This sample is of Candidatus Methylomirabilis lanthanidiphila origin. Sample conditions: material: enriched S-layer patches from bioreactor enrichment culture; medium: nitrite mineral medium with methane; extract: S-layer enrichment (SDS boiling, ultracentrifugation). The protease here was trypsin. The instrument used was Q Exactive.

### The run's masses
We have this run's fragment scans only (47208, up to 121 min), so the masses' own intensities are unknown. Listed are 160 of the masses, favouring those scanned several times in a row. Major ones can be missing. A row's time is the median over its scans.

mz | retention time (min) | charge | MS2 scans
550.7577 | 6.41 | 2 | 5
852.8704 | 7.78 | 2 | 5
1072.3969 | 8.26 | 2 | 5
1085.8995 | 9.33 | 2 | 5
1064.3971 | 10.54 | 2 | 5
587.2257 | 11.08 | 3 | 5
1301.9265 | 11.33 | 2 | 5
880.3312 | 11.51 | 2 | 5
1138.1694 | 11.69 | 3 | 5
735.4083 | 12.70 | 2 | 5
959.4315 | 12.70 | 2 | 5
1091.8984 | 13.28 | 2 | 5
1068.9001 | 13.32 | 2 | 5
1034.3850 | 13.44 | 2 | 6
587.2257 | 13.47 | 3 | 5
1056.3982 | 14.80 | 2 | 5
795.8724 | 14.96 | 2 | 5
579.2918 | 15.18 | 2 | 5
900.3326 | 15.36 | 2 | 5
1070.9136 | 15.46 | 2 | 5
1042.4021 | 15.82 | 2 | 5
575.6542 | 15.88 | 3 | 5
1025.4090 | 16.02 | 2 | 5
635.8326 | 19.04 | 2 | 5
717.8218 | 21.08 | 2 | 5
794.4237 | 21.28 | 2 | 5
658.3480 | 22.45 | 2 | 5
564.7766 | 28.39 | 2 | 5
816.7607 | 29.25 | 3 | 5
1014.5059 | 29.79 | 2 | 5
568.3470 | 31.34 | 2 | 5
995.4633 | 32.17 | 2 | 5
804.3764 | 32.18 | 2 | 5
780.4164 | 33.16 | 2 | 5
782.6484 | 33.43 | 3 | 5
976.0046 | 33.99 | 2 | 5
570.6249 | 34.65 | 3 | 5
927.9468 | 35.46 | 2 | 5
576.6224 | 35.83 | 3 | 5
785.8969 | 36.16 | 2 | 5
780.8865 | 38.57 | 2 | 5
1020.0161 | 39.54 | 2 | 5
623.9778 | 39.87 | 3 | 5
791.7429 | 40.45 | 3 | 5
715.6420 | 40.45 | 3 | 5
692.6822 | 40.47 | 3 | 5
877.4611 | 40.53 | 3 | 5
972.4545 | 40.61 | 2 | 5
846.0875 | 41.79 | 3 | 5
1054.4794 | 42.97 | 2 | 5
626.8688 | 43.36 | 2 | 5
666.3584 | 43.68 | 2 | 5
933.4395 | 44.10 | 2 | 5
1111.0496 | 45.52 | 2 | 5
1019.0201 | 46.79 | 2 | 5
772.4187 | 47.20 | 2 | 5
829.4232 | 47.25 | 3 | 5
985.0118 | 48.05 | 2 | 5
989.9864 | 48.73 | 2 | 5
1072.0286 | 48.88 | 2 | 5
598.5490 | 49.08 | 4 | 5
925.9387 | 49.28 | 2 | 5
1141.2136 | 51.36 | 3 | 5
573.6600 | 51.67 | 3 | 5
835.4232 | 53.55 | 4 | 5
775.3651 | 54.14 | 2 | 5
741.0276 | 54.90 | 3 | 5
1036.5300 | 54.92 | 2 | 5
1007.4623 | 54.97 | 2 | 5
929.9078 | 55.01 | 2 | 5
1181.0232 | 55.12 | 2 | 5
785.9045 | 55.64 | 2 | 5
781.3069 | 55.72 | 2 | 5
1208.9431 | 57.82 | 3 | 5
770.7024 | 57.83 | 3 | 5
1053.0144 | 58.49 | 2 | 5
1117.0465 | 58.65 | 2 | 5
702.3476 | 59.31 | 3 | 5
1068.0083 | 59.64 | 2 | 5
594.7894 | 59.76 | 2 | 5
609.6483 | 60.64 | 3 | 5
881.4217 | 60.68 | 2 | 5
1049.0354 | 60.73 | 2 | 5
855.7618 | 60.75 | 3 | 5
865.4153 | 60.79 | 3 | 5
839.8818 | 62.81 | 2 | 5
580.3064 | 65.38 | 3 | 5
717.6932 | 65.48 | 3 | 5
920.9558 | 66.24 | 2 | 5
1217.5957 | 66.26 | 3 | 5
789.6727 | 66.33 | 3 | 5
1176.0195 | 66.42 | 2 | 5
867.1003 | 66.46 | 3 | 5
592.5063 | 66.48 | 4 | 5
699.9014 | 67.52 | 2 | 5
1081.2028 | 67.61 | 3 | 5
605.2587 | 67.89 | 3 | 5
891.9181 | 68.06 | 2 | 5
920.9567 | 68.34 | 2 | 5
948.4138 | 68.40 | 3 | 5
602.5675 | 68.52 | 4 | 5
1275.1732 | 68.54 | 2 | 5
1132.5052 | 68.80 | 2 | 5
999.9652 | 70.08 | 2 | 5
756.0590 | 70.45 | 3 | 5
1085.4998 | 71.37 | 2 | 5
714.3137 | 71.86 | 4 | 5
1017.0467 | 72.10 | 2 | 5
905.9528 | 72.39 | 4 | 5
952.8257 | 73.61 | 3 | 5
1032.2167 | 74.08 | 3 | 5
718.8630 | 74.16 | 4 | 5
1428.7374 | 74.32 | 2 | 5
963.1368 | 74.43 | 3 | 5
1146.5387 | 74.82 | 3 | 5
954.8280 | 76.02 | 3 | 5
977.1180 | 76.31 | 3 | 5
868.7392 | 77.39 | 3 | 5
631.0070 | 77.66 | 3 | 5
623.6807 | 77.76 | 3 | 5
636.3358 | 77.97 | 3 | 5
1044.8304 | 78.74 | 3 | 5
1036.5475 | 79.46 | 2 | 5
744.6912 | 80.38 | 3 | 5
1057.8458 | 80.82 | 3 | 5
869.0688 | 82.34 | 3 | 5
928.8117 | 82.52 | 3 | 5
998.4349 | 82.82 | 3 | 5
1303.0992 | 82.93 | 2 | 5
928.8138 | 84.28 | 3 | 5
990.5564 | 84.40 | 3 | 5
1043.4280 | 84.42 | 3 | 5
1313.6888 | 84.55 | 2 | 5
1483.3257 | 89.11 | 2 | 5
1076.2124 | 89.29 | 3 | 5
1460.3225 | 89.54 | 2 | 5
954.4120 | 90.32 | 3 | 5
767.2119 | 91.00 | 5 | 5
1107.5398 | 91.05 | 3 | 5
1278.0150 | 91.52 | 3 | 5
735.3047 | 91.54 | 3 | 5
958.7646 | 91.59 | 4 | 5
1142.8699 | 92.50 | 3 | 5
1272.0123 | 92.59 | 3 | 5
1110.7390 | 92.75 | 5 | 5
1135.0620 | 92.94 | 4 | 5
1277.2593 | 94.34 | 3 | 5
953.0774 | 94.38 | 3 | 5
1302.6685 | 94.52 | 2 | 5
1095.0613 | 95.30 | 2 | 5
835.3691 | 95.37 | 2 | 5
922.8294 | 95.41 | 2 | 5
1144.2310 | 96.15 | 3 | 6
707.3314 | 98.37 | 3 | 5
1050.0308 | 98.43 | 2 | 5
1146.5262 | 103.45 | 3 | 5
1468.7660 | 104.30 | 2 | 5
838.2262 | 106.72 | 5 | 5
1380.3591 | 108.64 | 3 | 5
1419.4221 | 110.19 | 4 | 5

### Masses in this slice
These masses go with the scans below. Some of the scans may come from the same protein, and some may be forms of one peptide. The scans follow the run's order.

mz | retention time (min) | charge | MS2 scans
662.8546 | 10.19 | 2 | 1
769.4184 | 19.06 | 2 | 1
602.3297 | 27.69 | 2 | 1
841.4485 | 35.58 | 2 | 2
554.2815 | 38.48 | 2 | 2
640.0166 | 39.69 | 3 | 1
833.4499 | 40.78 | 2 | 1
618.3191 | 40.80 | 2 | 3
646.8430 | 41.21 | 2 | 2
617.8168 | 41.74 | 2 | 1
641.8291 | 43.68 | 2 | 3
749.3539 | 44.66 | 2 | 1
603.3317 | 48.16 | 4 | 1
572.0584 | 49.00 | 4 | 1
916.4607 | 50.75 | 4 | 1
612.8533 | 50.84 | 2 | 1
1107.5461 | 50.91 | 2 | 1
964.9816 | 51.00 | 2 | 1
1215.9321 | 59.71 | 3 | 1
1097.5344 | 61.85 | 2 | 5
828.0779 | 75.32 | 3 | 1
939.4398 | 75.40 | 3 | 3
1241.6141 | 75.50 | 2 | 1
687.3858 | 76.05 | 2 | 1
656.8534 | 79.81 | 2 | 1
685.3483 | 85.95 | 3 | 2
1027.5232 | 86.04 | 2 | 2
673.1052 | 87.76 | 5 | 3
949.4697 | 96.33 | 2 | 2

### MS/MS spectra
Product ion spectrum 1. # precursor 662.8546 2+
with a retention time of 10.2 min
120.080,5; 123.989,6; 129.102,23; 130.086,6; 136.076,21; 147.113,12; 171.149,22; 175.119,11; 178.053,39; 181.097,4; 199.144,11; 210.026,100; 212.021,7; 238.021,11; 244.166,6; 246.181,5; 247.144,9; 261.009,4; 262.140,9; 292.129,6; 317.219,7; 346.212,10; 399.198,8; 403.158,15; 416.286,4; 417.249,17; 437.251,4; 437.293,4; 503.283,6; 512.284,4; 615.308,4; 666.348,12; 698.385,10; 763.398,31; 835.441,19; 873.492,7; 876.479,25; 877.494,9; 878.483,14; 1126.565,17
Suggested sequence: VVYQHSVLHDK
ID confidence: secure
Protein: Membrane protein (MELA_00854, A0A564ZGK9)
Identified fragments: 147.11 = y1; 262.14 = y2; 399.20 = y3; 512.28 = y4; 698.39 = y6; 835.44 = y7; 1126.57 = y9; 199.14 = b2; 129.10 = y1-H2O; 130.09 = y1-NH3; 171.15 = a2; 437.25 = int HSVL; 136.08 = immonium Y

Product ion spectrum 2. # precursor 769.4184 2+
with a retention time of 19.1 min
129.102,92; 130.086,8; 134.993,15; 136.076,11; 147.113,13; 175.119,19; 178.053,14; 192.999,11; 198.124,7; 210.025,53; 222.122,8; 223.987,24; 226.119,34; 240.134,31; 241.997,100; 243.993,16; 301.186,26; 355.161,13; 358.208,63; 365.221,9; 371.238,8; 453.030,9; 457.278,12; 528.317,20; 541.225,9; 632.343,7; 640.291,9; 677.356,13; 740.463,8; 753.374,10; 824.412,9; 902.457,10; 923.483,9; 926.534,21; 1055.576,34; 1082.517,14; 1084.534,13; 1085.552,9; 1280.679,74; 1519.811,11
Suggested sequence: EKPQEGEVIAVGPGK
ID confidence: secure
Protein: Co-chaperonin GroES (groES, A0A564ZLJ8)
Identified fragments: 147.11 = y1; 301.19 = y3; 358.21 = y4; 457.28 = y5; 528.32 = y6; 740.46 = y8; 926.53 = y10; 1055.58 = y11; 1280.68 = y13; 129.10 = y1-H2O; 130.09 = y1-NH3; 632.34 = y13-NH3 2+; 240.13 = b2-H2O; 355.16 = int PQE; 541.23 = int PQEGE; 640.29 = int PQEGEV

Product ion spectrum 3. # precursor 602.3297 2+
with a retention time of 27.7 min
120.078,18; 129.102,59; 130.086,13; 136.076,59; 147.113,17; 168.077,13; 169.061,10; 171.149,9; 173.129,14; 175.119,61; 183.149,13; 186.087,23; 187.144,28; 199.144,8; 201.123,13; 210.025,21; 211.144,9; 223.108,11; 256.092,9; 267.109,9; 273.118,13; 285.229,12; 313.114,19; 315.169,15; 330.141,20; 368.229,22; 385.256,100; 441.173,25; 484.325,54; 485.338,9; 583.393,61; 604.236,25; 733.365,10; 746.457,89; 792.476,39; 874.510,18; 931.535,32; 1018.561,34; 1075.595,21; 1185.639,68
Suggested sequence: QGSGQYVVPLR
ID confidence: secure
Protein: Membrane protein (MELA_00853, A0A564ZGM7)
Identified fragments: 175.12 = y1; 385.26 = y3; 484.33 = y4; 583.39 = y5; 746.46 = y6; 874.51 = y7; 931.54 = y8; 1018.56 = y9; 1075.60 = y10; 186.09 = b2; 273.12 = b3; 330.14 = b4; 368.23 = y3-NH3; 168.08 = b2-H2O; 169.06 = b2-NH3; 256.09 = b3-NH3; 313.11 = b4-NH3; 441.17 = b5-NH3; 604.24 = b6-NH3; 171.15 = int VV-CO; 183.15 = int PL-CO; 199.14 = int VV; 211.14 = int PL; 136.08 = immonium Y

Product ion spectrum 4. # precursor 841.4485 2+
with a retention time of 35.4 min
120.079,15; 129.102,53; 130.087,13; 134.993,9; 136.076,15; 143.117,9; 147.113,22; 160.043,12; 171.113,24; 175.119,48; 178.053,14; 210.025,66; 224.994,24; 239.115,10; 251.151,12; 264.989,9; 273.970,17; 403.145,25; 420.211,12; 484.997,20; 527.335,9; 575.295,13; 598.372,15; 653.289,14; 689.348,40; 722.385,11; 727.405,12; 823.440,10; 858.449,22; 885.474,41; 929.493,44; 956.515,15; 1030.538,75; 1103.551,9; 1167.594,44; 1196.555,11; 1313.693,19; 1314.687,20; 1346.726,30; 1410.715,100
Suggested sequence: AVTPPIM(ox)APVPATSGEK
ID confidence: secure
Protein: Histone (MELA_02464, A0A564ZL60)
Identified fragments: 147.11 = y1; 420.21 = y4; 689.35 = y7; 885.47 = y9; 956.52 = y10; 1103.55 = y11; 1313.69 = y13; 1410.72 = y14; 171.11 = b2; 129.10 = y1-H2O; 130.09 = y1-NH3; 143.12 = a2; 1314.69 = y13 iso1

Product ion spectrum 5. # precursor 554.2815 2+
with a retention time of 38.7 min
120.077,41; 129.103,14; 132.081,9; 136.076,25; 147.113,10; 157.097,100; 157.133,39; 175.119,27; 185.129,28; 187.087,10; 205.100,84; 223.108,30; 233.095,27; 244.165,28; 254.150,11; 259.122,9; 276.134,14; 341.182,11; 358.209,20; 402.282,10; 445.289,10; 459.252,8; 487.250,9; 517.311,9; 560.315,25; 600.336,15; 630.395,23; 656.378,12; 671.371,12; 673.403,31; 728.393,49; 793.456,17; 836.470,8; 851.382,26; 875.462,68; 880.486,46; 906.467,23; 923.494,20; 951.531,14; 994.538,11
Suggested sequence: TMFGALENPK
ID confidence: secure
Protein: NADH dehydrogenase (MELA_00379, A0A564ZFA3)
Identified fragments: 147.11 = y1; 244.17 = y2; 358.21 = y3; 487.25 = y4; 600.34 = y5; 671.37 = y6; 728.39 = y7; 875.46 = y8; 233.10 = b2; 129.10 = y1-H2O; 341.18 = y3-NH3; 205.10 = a2; 276.13 = int FGA

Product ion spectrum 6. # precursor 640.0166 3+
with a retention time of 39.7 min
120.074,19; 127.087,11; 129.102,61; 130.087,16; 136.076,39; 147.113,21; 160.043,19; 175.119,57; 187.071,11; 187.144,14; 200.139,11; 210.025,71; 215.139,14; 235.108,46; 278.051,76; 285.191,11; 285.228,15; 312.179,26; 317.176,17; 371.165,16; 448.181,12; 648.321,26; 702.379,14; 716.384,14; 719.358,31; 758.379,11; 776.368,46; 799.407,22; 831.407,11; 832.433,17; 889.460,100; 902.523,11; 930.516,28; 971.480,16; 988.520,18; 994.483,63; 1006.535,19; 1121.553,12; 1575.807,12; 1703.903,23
Suggested sequence: no confident match

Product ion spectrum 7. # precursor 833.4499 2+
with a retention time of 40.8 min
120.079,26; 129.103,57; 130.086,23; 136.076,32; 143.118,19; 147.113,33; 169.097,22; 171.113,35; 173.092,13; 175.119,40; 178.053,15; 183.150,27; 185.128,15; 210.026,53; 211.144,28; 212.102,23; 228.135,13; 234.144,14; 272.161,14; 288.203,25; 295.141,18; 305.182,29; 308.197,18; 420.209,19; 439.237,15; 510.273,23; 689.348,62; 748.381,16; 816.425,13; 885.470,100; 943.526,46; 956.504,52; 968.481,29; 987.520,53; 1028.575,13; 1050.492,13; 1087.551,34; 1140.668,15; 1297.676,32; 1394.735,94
Against scan 4, the neutral mass is about 16.00 Da lighter. The peaks in common include scan 4's b2, y1, y4, y7, y9 and y10. Shifted by that mass: that scan's y11 to 1087.55, y13 to 1297.68, y14 to 1394.74.
Suggested sequence: AVTPPIMAPVPATSGEK
ID confidence: secure
Protein: Histone (MELA_02464, A0A564ZL60)
Identified fragments: 147.11 = y1; 420.21 = y4; 689.35 = y7; 885.47 = y9; 956.50 = y10; 1087.55 = y11; 1297.68 = y13; 1394.74 = y14; 171.11 = b2; 272.16 = b3; 129.10 = y1-H2O; 130.09 = y1-NH3; 143.12 = a2; 169.10 = int AP; 173.09 = int AT; 183.15 = int PI-CO; 211.14 = int PI; 308.20 = int PPI; 439.24 = int PPIM; 510.27 = int PPIMA

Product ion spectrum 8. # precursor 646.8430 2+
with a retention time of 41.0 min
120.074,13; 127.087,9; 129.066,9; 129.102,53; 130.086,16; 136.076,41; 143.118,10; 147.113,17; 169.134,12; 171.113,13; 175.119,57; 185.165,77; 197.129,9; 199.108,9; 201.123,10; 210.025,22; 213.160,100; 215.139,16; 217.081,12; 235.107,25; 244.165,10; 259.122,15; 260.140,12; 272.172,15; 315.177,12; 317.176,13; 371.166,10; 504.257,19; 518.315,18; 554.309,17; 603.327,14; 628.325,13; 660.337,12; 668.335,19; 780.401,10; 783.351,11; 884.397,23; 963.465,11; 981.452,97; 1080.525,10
Suggested sequence: VLVPTDFSEASK
ID confidence: secure
Protein: Universal stress protein family protein (MELA_01465, A0A564ZIC9)
Identified fragments: 147.11 = y1; 783.35 = y7; 884.40 = y8; 981.45 = y9; 1080.53 = y10; 213.16 = b2; 129.10 = y1-H2O; 130.09 = y1-NH3; 185.17 = a2; 169.13 = int VP-CO; 171.11 = int PT-CO; 197.13 = int VP; 199.11 = int PT; 217.08 = int TD; 235.11 = int FS

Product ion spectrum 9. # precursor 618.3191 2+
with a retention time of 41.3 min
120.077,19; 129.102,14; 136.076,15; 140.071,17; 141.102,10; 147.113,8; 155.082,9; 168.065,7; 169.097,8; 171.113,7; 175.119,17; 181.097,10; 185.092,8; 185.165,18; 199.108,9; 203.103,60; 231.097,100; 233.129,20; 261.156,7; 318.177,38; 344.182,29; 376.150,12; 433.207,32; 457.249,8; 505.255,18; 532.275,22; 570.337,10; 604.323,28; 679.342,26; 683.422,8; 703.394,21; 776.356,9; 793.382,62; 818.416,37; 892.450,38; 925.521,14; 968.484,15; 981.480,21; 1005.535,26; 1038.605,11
Suggested sequence: VGPYDVVAMQR as its M+1 isotope
ID confidence: secure
Protein: Dolichyl-phosphate-mannose-protein mannosyltransferase (MELA_02079, A0A564ZK69)
Identified fragments: 175.12 = y1; 505.26 = y4; 604.32 = y5; 703.39 = y6; 818.42 = y7; 981.48 = y8; 129.10 = a2; 376.15 = int PYD; 136.08 = immonium Y

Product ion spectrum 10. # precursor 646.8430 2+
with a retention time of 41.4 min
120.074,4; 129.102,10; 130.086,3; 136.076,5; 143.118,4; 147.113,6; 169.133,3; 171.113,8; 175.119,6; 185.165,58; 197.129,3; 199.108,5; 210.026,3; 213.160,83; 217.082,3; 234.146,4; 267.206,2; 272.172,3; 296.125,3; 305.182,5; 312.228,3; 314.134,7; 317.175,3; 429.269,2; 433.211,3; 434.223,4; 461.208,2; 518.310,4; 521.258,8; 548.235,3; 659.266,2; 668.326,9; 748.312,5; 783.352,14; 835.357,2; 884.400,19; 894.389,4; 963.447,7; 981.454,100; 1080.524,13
Same precursor as scan 8 and at about the same time. Shared peaks include scan 8's b2, y1, y7, y8, y9 and y10.
Suggested sequence: VLVPTDFSEASK
ID confidence: secure
Protein: Universal stress protein family protein (MELA_01465, A0A564ZIC9)
Identified fragments: 147.11 = y1; 234.15 = y2; 305.18 = y3; 434.22 = y4; 521.26 = y5; 668.33 = y6; 783.35 = y7; 884.40 = y8; 981.45 = y9; 1080.52 = y10; 213.16 = b2; 312.23 = b3; 129.10 = y1-H2O; 130.09 = y1-NH3; 963.45 = y9-H2O; 185.17 = a2; 169.13 = int VP-CO; 171.11 = int PT-CO; 197.13 = int VP; 199.11 = int PT; 217.08 = int TD; 296.13 = int PTD-H2O; 314.13 = int PTD; 548.24 = int PTDFS

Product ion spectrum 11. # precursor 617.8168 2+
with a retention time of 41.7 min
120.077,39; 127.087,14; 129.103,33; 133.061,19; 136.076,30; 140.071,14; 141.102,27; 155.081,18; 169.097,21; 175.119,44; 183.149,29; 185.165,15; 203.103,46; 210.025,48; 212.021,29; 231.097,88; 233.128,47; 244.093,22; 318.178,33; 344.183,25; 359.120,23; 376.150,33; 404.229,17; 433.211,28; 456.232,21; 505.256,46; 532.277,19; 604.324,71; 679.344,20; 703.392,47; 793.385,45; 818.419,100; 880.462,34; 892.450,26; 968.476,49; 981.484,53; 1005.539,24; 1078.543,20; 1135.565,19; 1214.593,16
Suggested sequence: VGPYDVVAMQR
ID confidence: secure
Protein: Dolichyl-phosphate-mannose-protein mannosyltransferase (MELA_02079, A0A564ZK69)
Identified fragments: 175.12 = y1; 505.26 = y4; 604.32 = y5; 703.39 = y6; 818.42 = y7; 981.48 = y8; 1078.54 = y9; 1135.57 = y10; 129.10 = a2; 376.15 = int PYD; 136.08 = immonium Y

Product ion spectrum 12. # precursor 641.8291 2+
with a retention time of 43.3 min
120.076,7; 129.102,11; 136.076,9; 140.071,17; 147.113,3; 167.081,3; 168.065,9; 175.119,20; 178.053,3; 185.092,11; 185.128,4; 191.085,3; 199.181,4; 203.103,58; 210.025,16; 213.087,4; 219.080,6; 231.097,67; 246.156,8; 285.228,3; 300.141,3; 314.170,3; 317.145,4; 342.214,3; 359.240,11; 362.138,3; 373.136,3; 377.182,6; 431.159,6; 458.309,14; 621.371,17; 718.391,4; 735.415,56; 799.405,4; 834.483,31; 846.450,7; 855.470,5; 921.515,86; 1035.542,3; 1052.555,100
Suggested sequence: TEMSVNYVLAR
ID confidence: secure
Protein: NADH dehydrogenase (MELA_00379, A0A564ZFA3)
Identified fragments: 175.12 = y1; 246.16 = y2; 359.24 = y3; 458.31 = y4; 621.37 = y5; 735.42 = y6; 834.48 = y7; 921.52 = y8; 1052.56 = y9; 231.10 = b2; 362.14 = b3; 342.21 = y3-NH3; 718.39 = y6-NH3; 213.09 = b2-H2O; 431.16 = b4-H2O; 203.10 = a2; 185.13 = int LA; 191.09 = int MS-CO; 219.08 = int MS; 377.18 = int VNY; 136.08 = immonium Y

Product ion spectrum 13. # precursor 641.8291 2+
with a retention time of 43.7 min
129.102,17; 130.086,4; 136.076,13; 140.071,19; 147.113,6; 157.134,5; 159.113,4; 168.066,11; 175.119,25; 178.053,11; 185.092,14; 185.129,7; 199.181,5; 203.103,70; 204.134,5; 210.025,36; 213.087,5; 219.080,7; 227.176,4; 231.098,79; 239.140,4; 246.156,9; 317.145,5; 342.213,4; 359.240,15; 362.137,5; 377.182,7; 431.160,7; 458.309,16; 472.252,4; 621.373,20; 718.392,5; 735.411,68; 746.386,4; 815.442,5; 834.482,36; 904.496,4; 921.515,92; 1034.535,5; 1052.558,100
Same precursor as scan 12 and at about the same time. Shared peaks include that scan's y2, y3, y4, y5, y6, y7, y8 and y9.
Suggested sequence: TEMSVNYVLAR
ID confidence: secure
Protein: NADH dehydrogenase (MELA_00379, A0A564ZFA3)
Identified fragments: 175.12 = y1; 246.16 = y2; 359.24 = y3; 458.31 = y4; 621.37 = y5; 735.41 = y6; 834.48 = y7; 921.52 = y8; 1052.56 = y9; 231.10 = b2; 362.14 = b3; 342.21 = y3-NH3; 718.39 = y6-NH3; 904.50 = y8-NH3; 213.09 = b2-H2O; 431.16 = b4-H2O; 203.10 = a2; 157.13 = int LA-CO; 185.13 = int LA; 219.08 = int MS; 377.18 = int VNY; 136.08 = immonium Y

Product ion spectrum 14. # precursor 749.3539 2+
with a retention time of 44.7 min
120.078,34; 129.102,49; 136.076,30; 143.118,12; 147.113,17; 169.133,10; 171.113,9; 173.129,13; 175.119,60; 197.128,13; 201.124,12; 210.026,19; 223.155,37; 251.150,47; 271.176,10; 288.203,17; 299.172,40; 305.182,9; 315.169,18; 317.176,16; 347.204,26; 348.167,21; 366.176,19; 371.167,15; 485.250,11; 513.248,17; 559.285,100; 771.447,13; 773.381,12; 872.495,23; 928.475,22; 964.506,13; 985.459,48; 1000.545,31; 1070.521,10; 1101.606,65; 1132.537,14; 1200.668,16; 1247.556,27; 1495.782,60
Suggested sequence: HLDFPDVDPDATR
ID confidence: secure
Protein: Dolichyl-phosphate-mannose-protein mannosyltransferase (MELA_02079, A0A564ZK69)
Identified fragments: 175.12 = y1; 347.20 = y3; 559.29 = y5; 773.38 = y7; 985.46 = y9; 1132.54 = y10; 1247.56 = y11; 251.15 = b2; 366.18 = b3; 513.25 = b4; 348.17 = b3-H2O; 223.16 = a2; 485.25 = a4

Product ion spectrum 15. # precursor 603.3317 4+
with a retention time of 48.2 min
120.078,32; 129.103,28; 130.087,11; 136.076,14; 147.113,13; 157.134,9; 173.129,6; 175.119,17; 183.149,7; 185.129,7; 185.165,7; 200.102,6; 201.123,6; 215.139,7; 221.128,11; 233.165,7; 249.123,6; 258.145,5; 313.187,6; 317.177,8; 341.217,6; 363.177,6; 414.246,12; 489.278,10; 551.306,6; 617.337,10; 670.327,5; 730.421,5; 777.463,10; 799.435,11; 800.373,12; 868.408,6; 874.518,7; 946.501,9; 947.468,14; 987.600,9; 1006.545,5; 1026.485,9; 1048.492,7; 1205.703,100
Suggested sequence: QAVPLLRPEAPIVGTGMEHPAAR
ID confidence: probable
Protein: DNA-directed RNA polymerase subunit beta (rpoB, A0A564ZMJ9)
Identified fragments: 175.12 = y1; 414.25 = y4; 551.31 = y5; 868.41 = y8; 1026.49 = y10; 200.10 = b2

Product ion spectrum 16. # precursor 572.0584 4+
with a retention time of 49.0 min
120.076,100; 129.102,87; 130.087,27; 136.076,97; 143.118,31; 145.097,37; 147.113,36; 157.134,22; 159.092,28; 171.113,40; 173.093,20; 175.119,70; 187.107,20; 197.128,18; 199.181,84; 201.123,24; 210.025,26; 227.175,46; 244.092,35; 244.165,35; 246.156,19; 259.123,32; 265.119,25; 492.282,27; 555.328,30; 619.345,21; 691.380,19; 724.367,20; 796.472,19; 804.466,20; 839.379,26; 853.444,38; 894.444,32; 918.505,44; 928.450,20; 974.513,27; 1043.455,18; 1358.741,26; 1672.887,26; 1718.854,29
Suggested sequence: LLAAPTPAFSHAITPIGHDEAR
ID confidence: uncertain
Protein: Membrane protein (MELA_00911, A0A564ZJ23), if the peptide is right
Identified fragments: 175.12 = y1; 246.16 = y2; 894.44 = y8; 1718.85 = y16; 227.18 = b2; 199.18 = a2

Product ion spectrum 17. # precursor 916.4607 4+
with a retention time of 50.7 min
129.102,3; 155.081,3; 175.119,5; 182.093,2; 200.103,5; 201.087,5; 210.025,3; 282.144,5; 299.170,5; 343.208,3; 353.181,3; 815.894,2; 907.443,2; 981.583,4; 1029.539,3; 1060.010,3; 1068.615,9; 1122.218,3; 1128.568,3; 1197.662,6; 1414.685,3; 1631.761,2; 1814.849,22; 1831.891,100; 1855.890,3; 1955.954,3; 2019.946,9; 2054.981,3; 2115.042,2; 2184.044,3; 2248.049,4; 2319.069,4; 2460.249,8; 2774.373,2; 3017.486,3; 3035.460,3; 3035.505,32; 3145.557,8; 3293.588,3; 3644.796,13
Suggested sequence: QAVAEEPYLSDSTRPATGPAETGHESGGGAAAILPVR
ID confidence: probable
Protein: NADH dehydrogenase (MELA_00379, A0A564ZFA3)
Identified fragments: 175.12 = y1; 981.58 = y11; 1068.62 = y12; 1197.66 = y13; 2460.25 = y26; 3035.51 = y31; 3293.59 = y33; 1122.22 = y34 3+; 200.10 = b2; 299.17 = b3; 3017.49 = y31-H2O; 182.09 = b2-H2O; 282.14 = b3-NH3; 353.18 = b4-NH3; 1855.89 = b18-H2O

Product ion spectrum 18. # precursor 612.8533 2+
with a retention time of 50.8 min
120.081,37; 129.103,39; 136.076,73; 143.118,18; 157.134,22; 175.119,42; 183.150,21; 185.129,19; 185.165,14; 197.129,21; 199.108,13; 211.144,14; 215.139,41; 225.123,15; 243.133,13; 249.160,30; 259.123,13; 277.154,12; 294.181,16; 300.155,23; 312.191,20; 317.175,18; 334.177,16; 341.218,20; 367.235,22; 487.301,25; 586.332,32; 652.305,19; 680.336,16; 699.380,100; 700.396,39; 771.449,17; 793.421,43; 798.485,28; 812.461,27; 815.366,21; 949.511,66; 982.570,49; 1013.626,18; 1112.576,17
Suggested sequence: EIGLIPDQIAR
ID confidence: secure
Protein: Periplasmic heavy metal sensor (MELA_00979, A0A564ZHK7)
Identified fragments: 175.12 = y1; 487.30 = y4; 699.38 = y6; 812.46 = y7; 982.57 = y9; 243.13 = b2; 300.16 = b3; 225.12 = b2-H2O; 215.14 = a2

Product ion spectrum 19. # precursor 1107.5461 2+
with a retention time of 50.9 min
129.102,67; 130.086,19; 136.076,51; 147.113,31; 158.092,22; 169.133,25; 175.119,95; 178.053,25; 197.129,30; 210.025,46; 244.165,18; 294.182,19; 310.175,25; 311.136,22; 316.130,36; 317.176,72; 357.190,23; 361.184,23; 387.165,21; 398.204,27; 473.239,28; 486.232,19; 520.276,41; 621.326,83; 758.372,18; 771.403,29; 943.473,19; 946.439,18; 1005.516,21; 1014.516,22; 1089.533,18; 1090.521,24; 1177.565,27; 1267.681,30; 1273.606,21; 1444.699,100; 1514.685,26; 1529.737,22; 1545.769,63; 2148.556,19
Suggested sequence: AVWEAQKEEEGSVANLYYK
ID confidence: secure
Protein: Ferredoxin (MELA_02932, A0A564ZPP3)
Identified fragments: 147.11 = y1; 310.18 = y2; 473.24 = y3; 771.40 = y6; 1014.52 = y9; 1529.74 = y13; 357.19 = b3; 486.23 = b4; 1514.69 = b14; 129.10 = y1-H2O; 130.09 = y1-NH3; 387.17 = int WEA; 136.08 = immonium Y

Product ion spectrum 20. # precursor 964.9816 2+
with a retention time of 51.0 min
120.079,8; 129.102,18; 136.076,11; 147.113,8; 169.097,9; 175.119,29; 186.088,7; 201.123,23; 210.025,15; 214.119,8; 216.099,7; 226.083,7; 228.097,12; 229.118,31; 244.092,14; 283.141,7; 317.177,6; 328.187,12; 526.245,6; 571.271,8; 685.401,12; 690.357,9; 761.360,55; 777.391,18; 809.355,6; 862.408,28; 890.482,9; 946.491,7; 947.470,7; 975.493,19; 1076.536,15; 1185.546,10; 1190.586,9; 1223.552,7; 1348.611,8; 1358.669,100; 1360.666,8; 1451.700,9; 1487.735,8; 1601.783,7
Suggested sequence: DLVNEPANTLTPSEMAAR
ID confidence: secure
Protein: Probable cytosol aminopeptidase (pepA, A0A564ZKZ9)
Identified fragments: 175.12 = y1; 761.36 = y7; 862.41 = y8; 975.49 = y9; 1076.54 = y10; 1190.59 = y11; 1358.67 = y13; 229.12 = b2; 328.19 = b3; 571.27 = b5; 201.12 = a2; 169.10 = int PA; 186.09 = int AN; 214.12 = int VN; 216.10 = int NT; 226.08 = int NE-H2O; 244.09 = int NE; 283.14 = int PAN

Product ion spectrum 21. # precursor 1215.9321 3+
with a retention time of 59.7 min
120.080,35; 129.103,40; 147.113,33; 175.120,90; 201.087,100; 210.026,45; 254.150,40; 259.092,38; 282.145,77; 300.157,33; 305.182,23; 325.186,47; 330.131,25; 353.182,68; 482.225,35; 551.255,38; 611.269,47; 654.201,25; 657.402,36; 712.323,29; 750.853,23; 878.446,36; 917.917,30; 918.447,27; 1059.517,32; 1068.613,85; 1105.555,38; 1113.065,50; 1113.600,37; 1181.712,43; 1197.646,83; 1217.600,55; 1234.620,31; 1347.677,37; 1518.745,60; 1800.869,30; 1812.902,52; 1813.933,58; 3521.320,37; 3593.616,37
Against scan 17, this peptide measures about 17.04 Da lighter. The peaks in common include that scan's y1, y12 and y13.
Suggested sequence: (pyro)-QAVAEEPYLSDSTRPATGPAETGHESGGGAAAILPVR
ID confidence: uncertain
Protein: NADH dehydrogenase (MELA_00379, A0A564ZFA3), if the peptide is right
Identified fragments: 175.12 = y1; 1068.61 = y12; 1197.65 = y13; 282.15 = b3; 353.18 = b4; 482.23 = b5; 611.27 = b6; 254.15 = a3; 325.19 = a4; 300.16 = int VAE; 330.13 = int AEE

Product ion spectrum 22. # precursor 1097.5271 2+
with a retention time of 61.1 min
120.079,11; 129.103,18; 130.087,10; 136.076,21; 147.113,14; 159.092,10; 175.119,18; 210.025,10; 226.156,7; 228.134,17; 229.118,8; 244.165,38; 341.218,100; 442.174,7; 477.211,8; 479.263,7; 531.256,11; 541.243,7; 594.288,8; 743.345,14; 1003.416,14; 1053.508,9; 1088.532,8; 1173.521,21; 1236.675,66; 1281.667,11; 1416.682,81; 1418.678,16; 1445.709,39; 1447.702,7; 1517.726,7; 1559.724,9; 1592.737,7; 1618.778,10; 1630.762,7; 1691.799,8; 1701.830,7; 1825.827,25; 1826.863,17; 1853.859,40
Suggested sequence: TGGNFVTTPPANVDYMDVAPK
ID confidence: probable
Protein: DNA-directed RNA polymerase subunit beta (rpoB, A0A564ZMJ9)
Identified fragments: 147.11 = y1; 244.17 = y2; 1416.68 = y13; 1517.73 = y14; 1618.78 = y15; 477.21 = b5; 129.10 = y1-H2O; 130.09 = y1-NH3; 226.16 = y2-H2O; 479.26 = int PPANV; 594.29 = int PPANVD; 120.08 = immonium F; 136.08 = immonium Y

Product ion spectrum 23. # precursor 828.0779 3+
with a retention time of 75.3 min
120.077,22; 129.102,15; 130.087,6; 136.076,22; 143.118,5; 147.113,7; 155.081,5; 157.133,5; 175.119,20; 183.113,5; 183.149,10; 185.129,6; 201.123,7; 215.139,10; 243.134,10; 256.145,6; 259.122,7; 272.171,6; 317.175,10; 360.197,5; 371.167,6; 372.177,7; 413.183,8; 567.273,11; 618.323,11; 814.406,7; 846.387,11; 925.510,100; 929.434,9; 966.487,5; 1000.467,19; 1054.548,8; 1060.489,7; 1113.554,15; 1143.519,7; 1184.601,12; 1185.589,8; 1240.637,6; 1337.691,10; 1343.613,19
Suggested sequence: STEGPNIGQNFPWEPPIGSVAER
ID confidence: probable
Protein: Universal stress protein family protein (MELA_01465, A0A564ZIC9)
Identified fragments: 175.12 = y1; 618.32 = y6; 925.51 = y9; 1054.55 = y10; 1240.64 = y11; 1337.69 = y12; 413.18 = int PWE

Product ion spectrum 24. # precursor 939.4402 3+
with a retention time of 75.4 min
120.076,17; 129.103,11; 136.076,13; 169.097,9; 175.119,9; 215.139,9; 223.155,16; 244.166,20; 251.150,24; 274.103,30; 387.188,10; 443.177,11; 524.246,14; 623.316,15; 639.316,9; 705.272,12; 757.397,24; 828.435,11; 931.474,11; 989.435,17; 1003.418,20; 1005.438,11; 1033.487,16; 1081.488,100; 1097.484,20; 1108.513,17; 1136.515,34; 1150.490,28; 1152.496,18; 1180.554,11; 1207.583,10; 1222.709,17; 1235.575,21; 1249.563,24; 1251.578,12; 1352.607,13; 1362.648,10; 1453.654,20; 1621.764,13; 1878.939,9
Suggested sequence: no reliable match

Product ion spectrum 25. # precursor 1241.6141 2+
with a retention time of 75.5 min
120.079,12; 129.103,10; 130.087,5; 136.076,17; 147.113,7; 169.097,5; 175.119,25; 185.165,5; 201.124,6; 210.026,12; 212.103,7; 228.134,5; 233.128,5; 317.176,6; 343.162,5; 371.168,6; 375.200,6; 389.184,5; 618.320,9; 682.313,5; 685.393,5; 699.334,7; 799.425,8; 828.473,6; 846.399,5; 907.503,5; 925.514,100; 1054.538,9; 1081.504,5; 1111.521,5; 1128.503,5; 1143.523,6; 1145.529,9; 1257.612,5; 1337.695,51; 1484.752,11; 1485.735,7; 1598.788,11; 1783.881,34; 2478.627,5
Same neutral mass as scan 23, at another charge and at about the same time. Recurring here: that scan's y1, y6, y9, y10 and y12.
Suggested sequence: STEGPNIGQNFPWEPPIGSVAER
ID confidence: probable
Protein: Universal stress protein family protein (MELA_01465, A0A564ZIC9)
Identified fragments: 175.12 = y1; 375.20 = y3; 618.32 = y6; 828.47 = y8; 925.51 = y9; 1054.54 = y10; 1337.70 = y12; 1484.75 = y13; 1598.79 = y14; 1783.88 = y16; 699.33 = b7; 1145.53 = b11; 907.50 = y9-H2O; 682.31 = b7-NH3; 1128.50 = b11-NH3; 212.10 = int PN; 228.13 = int NI; 120.08 = immonium F

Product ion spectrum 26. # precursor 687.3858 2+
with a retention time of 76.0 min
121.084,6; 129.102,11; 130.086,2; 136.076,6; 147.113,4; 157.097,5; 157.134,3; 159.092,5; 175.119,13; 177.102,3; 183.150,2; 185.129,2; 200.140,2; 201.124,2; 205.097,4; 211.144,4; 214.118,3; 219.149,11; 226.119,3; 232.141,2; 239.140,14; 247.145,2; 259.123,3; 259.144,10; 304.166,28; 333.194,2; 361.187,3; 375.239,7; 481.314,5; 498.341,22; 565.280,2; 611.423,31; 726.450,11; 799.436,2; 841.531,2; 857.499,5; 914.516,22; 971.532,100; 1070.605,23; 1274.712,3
Suggested sequence: no reliable match

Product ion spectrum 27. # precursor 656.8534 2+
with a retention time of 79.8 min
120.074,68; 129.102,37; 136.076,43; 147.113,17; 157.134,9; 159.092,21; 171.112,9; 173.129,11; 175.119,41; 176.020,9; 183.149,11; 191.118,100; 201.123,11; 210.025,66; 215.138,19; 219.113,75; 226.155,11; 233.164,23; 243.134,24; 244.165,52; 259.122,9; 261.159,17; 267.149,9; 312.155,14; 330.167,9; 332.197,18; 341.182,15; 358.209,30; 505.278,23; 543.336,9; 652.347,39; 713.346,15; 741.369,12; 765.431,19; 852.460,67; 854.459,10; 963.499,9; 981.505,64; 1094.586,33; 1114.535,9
Suggested sequence: AFLESIFFNPK
ID confidence: secure
Protein: DNA-directed RNA polymerase subunit beta (rpoB, A0A564ZMJ9)
Identified fragments: 147.11 = y1; 244.17 = y2; 358.21 = y3; 505.28 = y4; 652.35 = y5; 765.43 = y6; 852.46 = y7; 981.51 = y8; 1094.59 = y9; 219.11 = b2; 332.20 = b3; 129.10 = y1-H2O; 226.16 = y2-H2O; 341.18 = y3-NH3; 963.50 = y8-H2O; 191.12 = a2; 173.13 = int SI-CO; 201.12 = int SI; 215.14 = int LE-CO; 233.16 = int FL-CO; 243.13 = int LE; 261.16 = int FL; 312.16 = int LES-H2O; 330.17 = int LES

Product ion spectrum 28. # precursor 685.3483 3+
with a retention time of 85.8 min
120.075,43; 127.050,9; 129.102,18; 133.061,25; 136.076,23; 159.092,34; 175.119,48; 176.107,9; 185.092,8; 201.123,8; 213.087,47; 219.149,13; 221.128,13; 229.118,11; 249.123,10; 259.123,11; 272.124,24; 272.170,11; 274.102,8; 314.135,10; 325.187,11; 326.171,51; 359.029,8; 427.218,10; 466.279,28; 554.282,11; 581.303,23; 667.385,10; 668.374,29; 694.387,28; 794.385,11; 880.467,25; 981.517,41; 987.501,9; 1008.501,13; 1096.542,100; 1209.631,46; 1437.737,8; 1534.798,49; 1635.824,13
Suggested sequence: GDVFTPDLIDTWIDYKR
ID confidence: secure
Protein: Glutamine synthetase (glnA, A0A564ZKI3)
Identified fragments: 175.12 = y1; 466.28 = y3; 581.30 = y4; 694.39 = y5; 880.47 = y6; 981.52 = y7; 1096.54 = y8; 1209.63 = y9; 1437.74 = y11; 1534.80 = y12; 1635.82 = y13; 272.12 = b3; 185.09 = int PD-CO; 201.12 = int DL-CO; 213.09 = int PD; 221.13 = int FT-CO; 229.12 = int DL; 249.12 = int FT; 314.14 = int TPD; 326.17 = int PDL; 427.22 = int TPDL; 554.28 = int PDLID; 136.08 = immonium Y; 159.09 = immonium W

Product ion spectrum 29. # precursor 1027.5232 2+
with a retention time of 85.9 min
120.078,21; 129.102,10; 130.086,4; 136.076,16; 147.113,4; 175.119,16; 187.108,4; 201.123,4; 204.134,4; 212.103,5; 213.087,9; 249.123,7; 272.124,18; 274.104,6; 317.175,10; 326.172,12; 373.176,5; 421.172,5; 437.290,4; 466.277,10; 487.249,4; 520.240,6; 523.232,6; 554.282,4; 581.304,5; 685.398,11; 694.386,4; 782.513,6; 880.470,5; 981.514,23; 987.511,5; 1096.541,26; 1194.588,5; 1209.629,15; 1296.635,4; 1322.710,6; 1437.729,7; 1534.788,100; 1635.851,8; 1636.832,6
Same neutral mass as scan 28, in a different charge state and at about the same time. Recurring here: scan 28's y5, y6, y7, y8, y9, y11, y12 and y13.
Suggested sequence: GDVFTPDLIDTWIDYKR
ID confidence: secure
Protein: Glutamine synthetase (glnA, A0A564ZKI3)
Identified fragments: 175.12 = y1; 466.28 = y3; 581.30 = y4; 694.39 = y5; 880.47 = y6; 981.51 = y7; 1096.54 = y8; 1209.63 = y9; 1322.71 = y10; 1437.73 = y11; 1534.79 = y12; 1635.85 = y13; 272.12 = b3; 520.24 = b5; 213.09 = int PD; 249.12 = int FT; 326.17 = int PDL; 554.28 = int PDLID; 136.08 = immonium Y

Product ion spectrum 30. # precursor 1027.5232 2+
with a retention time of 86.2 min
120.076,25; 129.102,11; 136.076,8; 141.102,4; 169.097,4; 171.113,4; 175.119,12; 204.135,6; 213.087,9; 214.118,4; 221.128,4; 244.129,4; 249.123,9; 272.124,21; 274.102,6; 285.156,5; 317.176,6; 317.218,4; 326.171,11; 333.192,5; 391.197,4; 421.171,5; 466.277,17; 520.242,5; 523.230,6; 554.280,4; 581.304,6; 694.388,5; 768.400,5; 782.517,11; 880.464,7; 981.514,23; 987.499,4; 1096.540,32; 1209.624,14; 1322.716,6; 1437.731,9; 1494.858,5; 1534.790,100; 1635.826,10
Same precursor as scan 29 and at about the same time. Shared peaks include that scan's y6, y7, y8, y9, y10, y11, y12 and y13.
Suggested sequence: GDVFTPDLIDTWIDYKR
ID confidence: secure
Protein: Glutamine synthetase (glnA, A0A564ZKI3)
Identified fragments: 175.12 = y1; 466.28 = y3; 581.30 = y4; 694.39 = y5; 880.46 = y6; 981.51 = y7; 1096.54 = y8; 1209.62 = y9; 1322.72 = y10; 1437.73 = y11; 1534.79 = y12; 1635.83 = y13; 272.12 = b3; 520.24 = b5; 244.13 = a3; 213.09 = int PD; 221.13 = int FT-CO; 249.12 = int FT; 326.17 = int PDL; 554.28 = int PDLID; 136.08 = immonium Y

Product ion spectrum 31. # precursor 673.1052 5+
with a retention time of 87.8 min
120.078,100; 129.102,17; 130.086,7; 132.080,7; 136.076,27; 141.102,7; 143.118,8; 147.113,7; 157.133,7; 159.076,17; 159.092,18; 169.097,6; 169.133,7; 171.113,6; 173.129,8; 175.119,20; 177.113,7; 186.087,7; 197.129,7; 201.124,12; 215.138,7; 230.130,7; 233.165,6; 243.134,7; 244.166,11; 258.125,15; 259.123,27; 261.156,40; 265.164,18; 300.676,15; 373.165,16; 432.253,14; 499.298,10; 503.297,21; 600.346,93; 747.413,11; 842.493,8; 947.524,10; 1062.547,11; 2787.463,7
Suggested sequence: none found

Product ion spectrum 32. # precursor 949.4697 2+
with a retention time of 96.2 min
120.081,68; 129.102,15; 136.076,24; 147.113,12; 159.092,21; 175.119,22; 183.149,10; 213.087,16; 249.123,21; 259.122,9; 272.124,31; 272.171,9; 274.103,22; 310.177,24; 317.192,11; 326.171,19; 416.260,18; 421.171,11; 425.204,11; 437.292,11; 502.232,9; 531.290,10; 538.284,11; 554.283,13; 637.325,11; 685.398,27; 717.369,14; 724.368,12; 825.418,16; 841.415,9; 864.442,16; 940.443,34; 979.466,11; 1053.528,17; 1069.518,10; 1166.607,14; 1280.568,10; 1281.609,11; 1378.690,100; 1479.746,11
Against scan 28, this peptide measures about 156.10 Da lighter. The peaks in common include scan 28's b3. Moved by the same mass: scan 28's y3 to 310.18 (y2 here), y4 to 425.20 (y3 here), y5 to 538.28 (y4 here), y6 to 724.37 (y5 here), y7 to 825.42 (y6 here).
Suggested sequence: GDVFTPDLIDTWIDYK
ID confidence: secure
Protein: Glutamine synthetase (glnA, A0A564ZKI3)
Identified fragments: 147.11 = y1; 310.18 = y2; 425.20 = y3; 538.28 = y4; 724.37 = y5; 825.42 = y6; 940.44 = y7; 1053.53 = y8; 1166.61 = y9; 1378.69 = y11; 1479.75 = y12; 272.12 = b3; 129.10 = y1-H2O; 502.23 = b5-H2O; 213.09 = int PD; 249.12 = int FT; 326.17 = int PDL; 554.28 = int PDLID; 120.08 = immonium F; 136.08 = immonium Y; 159.09 = immonium W

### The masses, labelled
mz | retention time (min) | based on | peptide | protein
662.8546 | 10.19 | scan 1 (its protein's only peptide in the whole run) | VVYQHSVLHDK | Membrane protein (A0A564ZGK9) (rests on one peptide)
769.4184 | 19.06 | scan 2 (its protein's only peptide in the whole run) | EKPQEGEVIAVGPGK | groES (rests on one peptide)
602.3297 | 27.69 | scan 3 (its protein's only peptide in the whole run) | QGSGQYVVPLR | Membrane protein (A0A564ZGM7) (rests on one peptide)
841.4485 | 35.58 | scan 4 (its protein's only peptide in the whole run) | AVTPPIM(ox)APVPATSGEK | Histone (A0A564ZL60) (rests on one peptide)
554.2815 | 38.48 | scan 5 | TMFGALENPK | NADH dehydrogenase (A0A564ZFA3)
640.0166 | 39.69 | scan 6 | unknown | -
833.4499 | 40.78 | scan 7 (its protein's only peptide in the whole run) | AVTPPIMAPVPATSGEK | Histone (A0A564ZL60) (rests on one peptide)
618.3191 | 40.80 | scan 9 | VGPYDVVAMQR as its M+1 isotope | Dolichyl-phosphate-mannose-protein mannosyltransferase (A0A564ZK69)
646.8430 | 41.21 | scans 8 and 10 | VLVPTDFSEASK | Universal stress protein family protein (A0A564ZIC9)
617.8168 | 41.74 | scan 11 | VGPYDVVAMQR | Dolichyl-phosphate-mannose-protein mannosyltransferase (A0A564ZK69)
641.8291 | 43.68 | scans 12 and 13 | TEMSVNYVLAR | NADH dehydrogenase (A0A564ZFA3)
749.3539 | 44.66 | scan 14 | HLDFPDVDPDATR | Dolichyl-phosphate-mannose-protein mannosyltransferase (A0A564ZK69)
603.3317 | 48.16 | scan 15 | QAVPLLRPEAPIVGTGMEHPAAR | rpoB
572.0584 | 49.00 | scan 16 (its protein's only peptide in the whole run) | LLAAPTPAFSHAITPIGHDEAR (uncertain) | Membrane protein (A0A564ZJ23), if the peptide is right (rests on one peptide)
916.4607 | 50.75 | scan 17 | QAVAEEPYLSDSTRPATGPAETGHESGGGAAAILPVR | NADH dehydrogenase (A0A564ZFA3)
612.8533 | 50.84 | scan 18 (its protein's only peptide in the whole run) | EIGLIPDQIAR | Periplasmic heavy metal sensor (A0A564ZHK7) (rests on one peptide)
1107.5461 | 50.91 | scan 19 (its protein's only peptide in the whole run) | AVWEAQKEEEGSVANLYYK | Ferredoxin (A0A564ZPP3) (rests on one peptide)
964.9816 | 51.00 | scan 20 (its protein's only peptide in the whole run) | DLVNEPANTLTPSEMAAR | pepA (rests on one peptide)
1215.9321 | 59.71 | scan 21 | (pyro)-QAVAEEPYLSDSTRPATGPAETGHESGGGAAAILPVR (uncertain) | NADH dehydrogenase (A0A564ZFA3), if the peptide is right
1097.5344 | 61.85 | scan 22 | TGGNFVTTPPANVDYMDVAPK | rpoB
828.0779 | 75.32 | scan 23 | STEGPNIGQNFPWEPPIGSVAER | Universal stress protein family protein (A0A564ZIC9)
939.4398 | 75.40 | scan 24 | unknown | -
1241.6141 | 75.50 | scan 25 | STEGPNIGQNFPWEPPIGSVAER | Universal stress protein family protein (A0A564ZIC9)
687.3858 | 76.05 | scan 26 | unknown | -
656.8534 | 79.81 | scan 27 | AFLESIFFNPK | rpoB
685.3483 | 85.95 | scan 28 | GDVFTPDLIDTWIDYKR | glnA
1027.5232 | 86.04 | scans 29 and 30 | GDVFTPDLIDTWIDYKR | glnA
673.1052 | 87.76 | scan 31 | unknown | -
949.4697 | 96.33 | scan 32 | GDVFTPDLIDTWIDYK | glnA

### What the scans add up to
- Scans 5, 12, 13 and 17: 3 peptides of NADH dehydrogenase (MELA_00379, A0A564ZFA3). These scans cover residues 449-458, 494-504 and 508-544 of its 563 residues. Scan 21 may belong here too.
- Scans 8, 10, 23 and 25: 2 peptides of Universal stress protein family protein (MELA_01465, A0A564ZIC9). These scans cover residues 7-18 and 124-146 of its 168 residues.
- Scans 9, 11 and 14: 2 peptides of Dolichyl-phosphate-mannose-protein mannosyltransferase (MELA_02079, A0A564ZK69). These scans cover residues 472-482 and 509-521 of its 566 residues.
- Scans 15, 22 and 27: 3 peptides of DNA-directed RNA polymerase subunit beta (rpoB, A0A564ZMJ9). These scans cover residues 393-403, 665-685 and 715-737 of its 1338 residues.
- Scans 28, 29, 30 and 32: 2 peptides of Glutamine synthetase (glnA, A0A564ZKI3). These scans cover residues 433-449 of its 471 residues.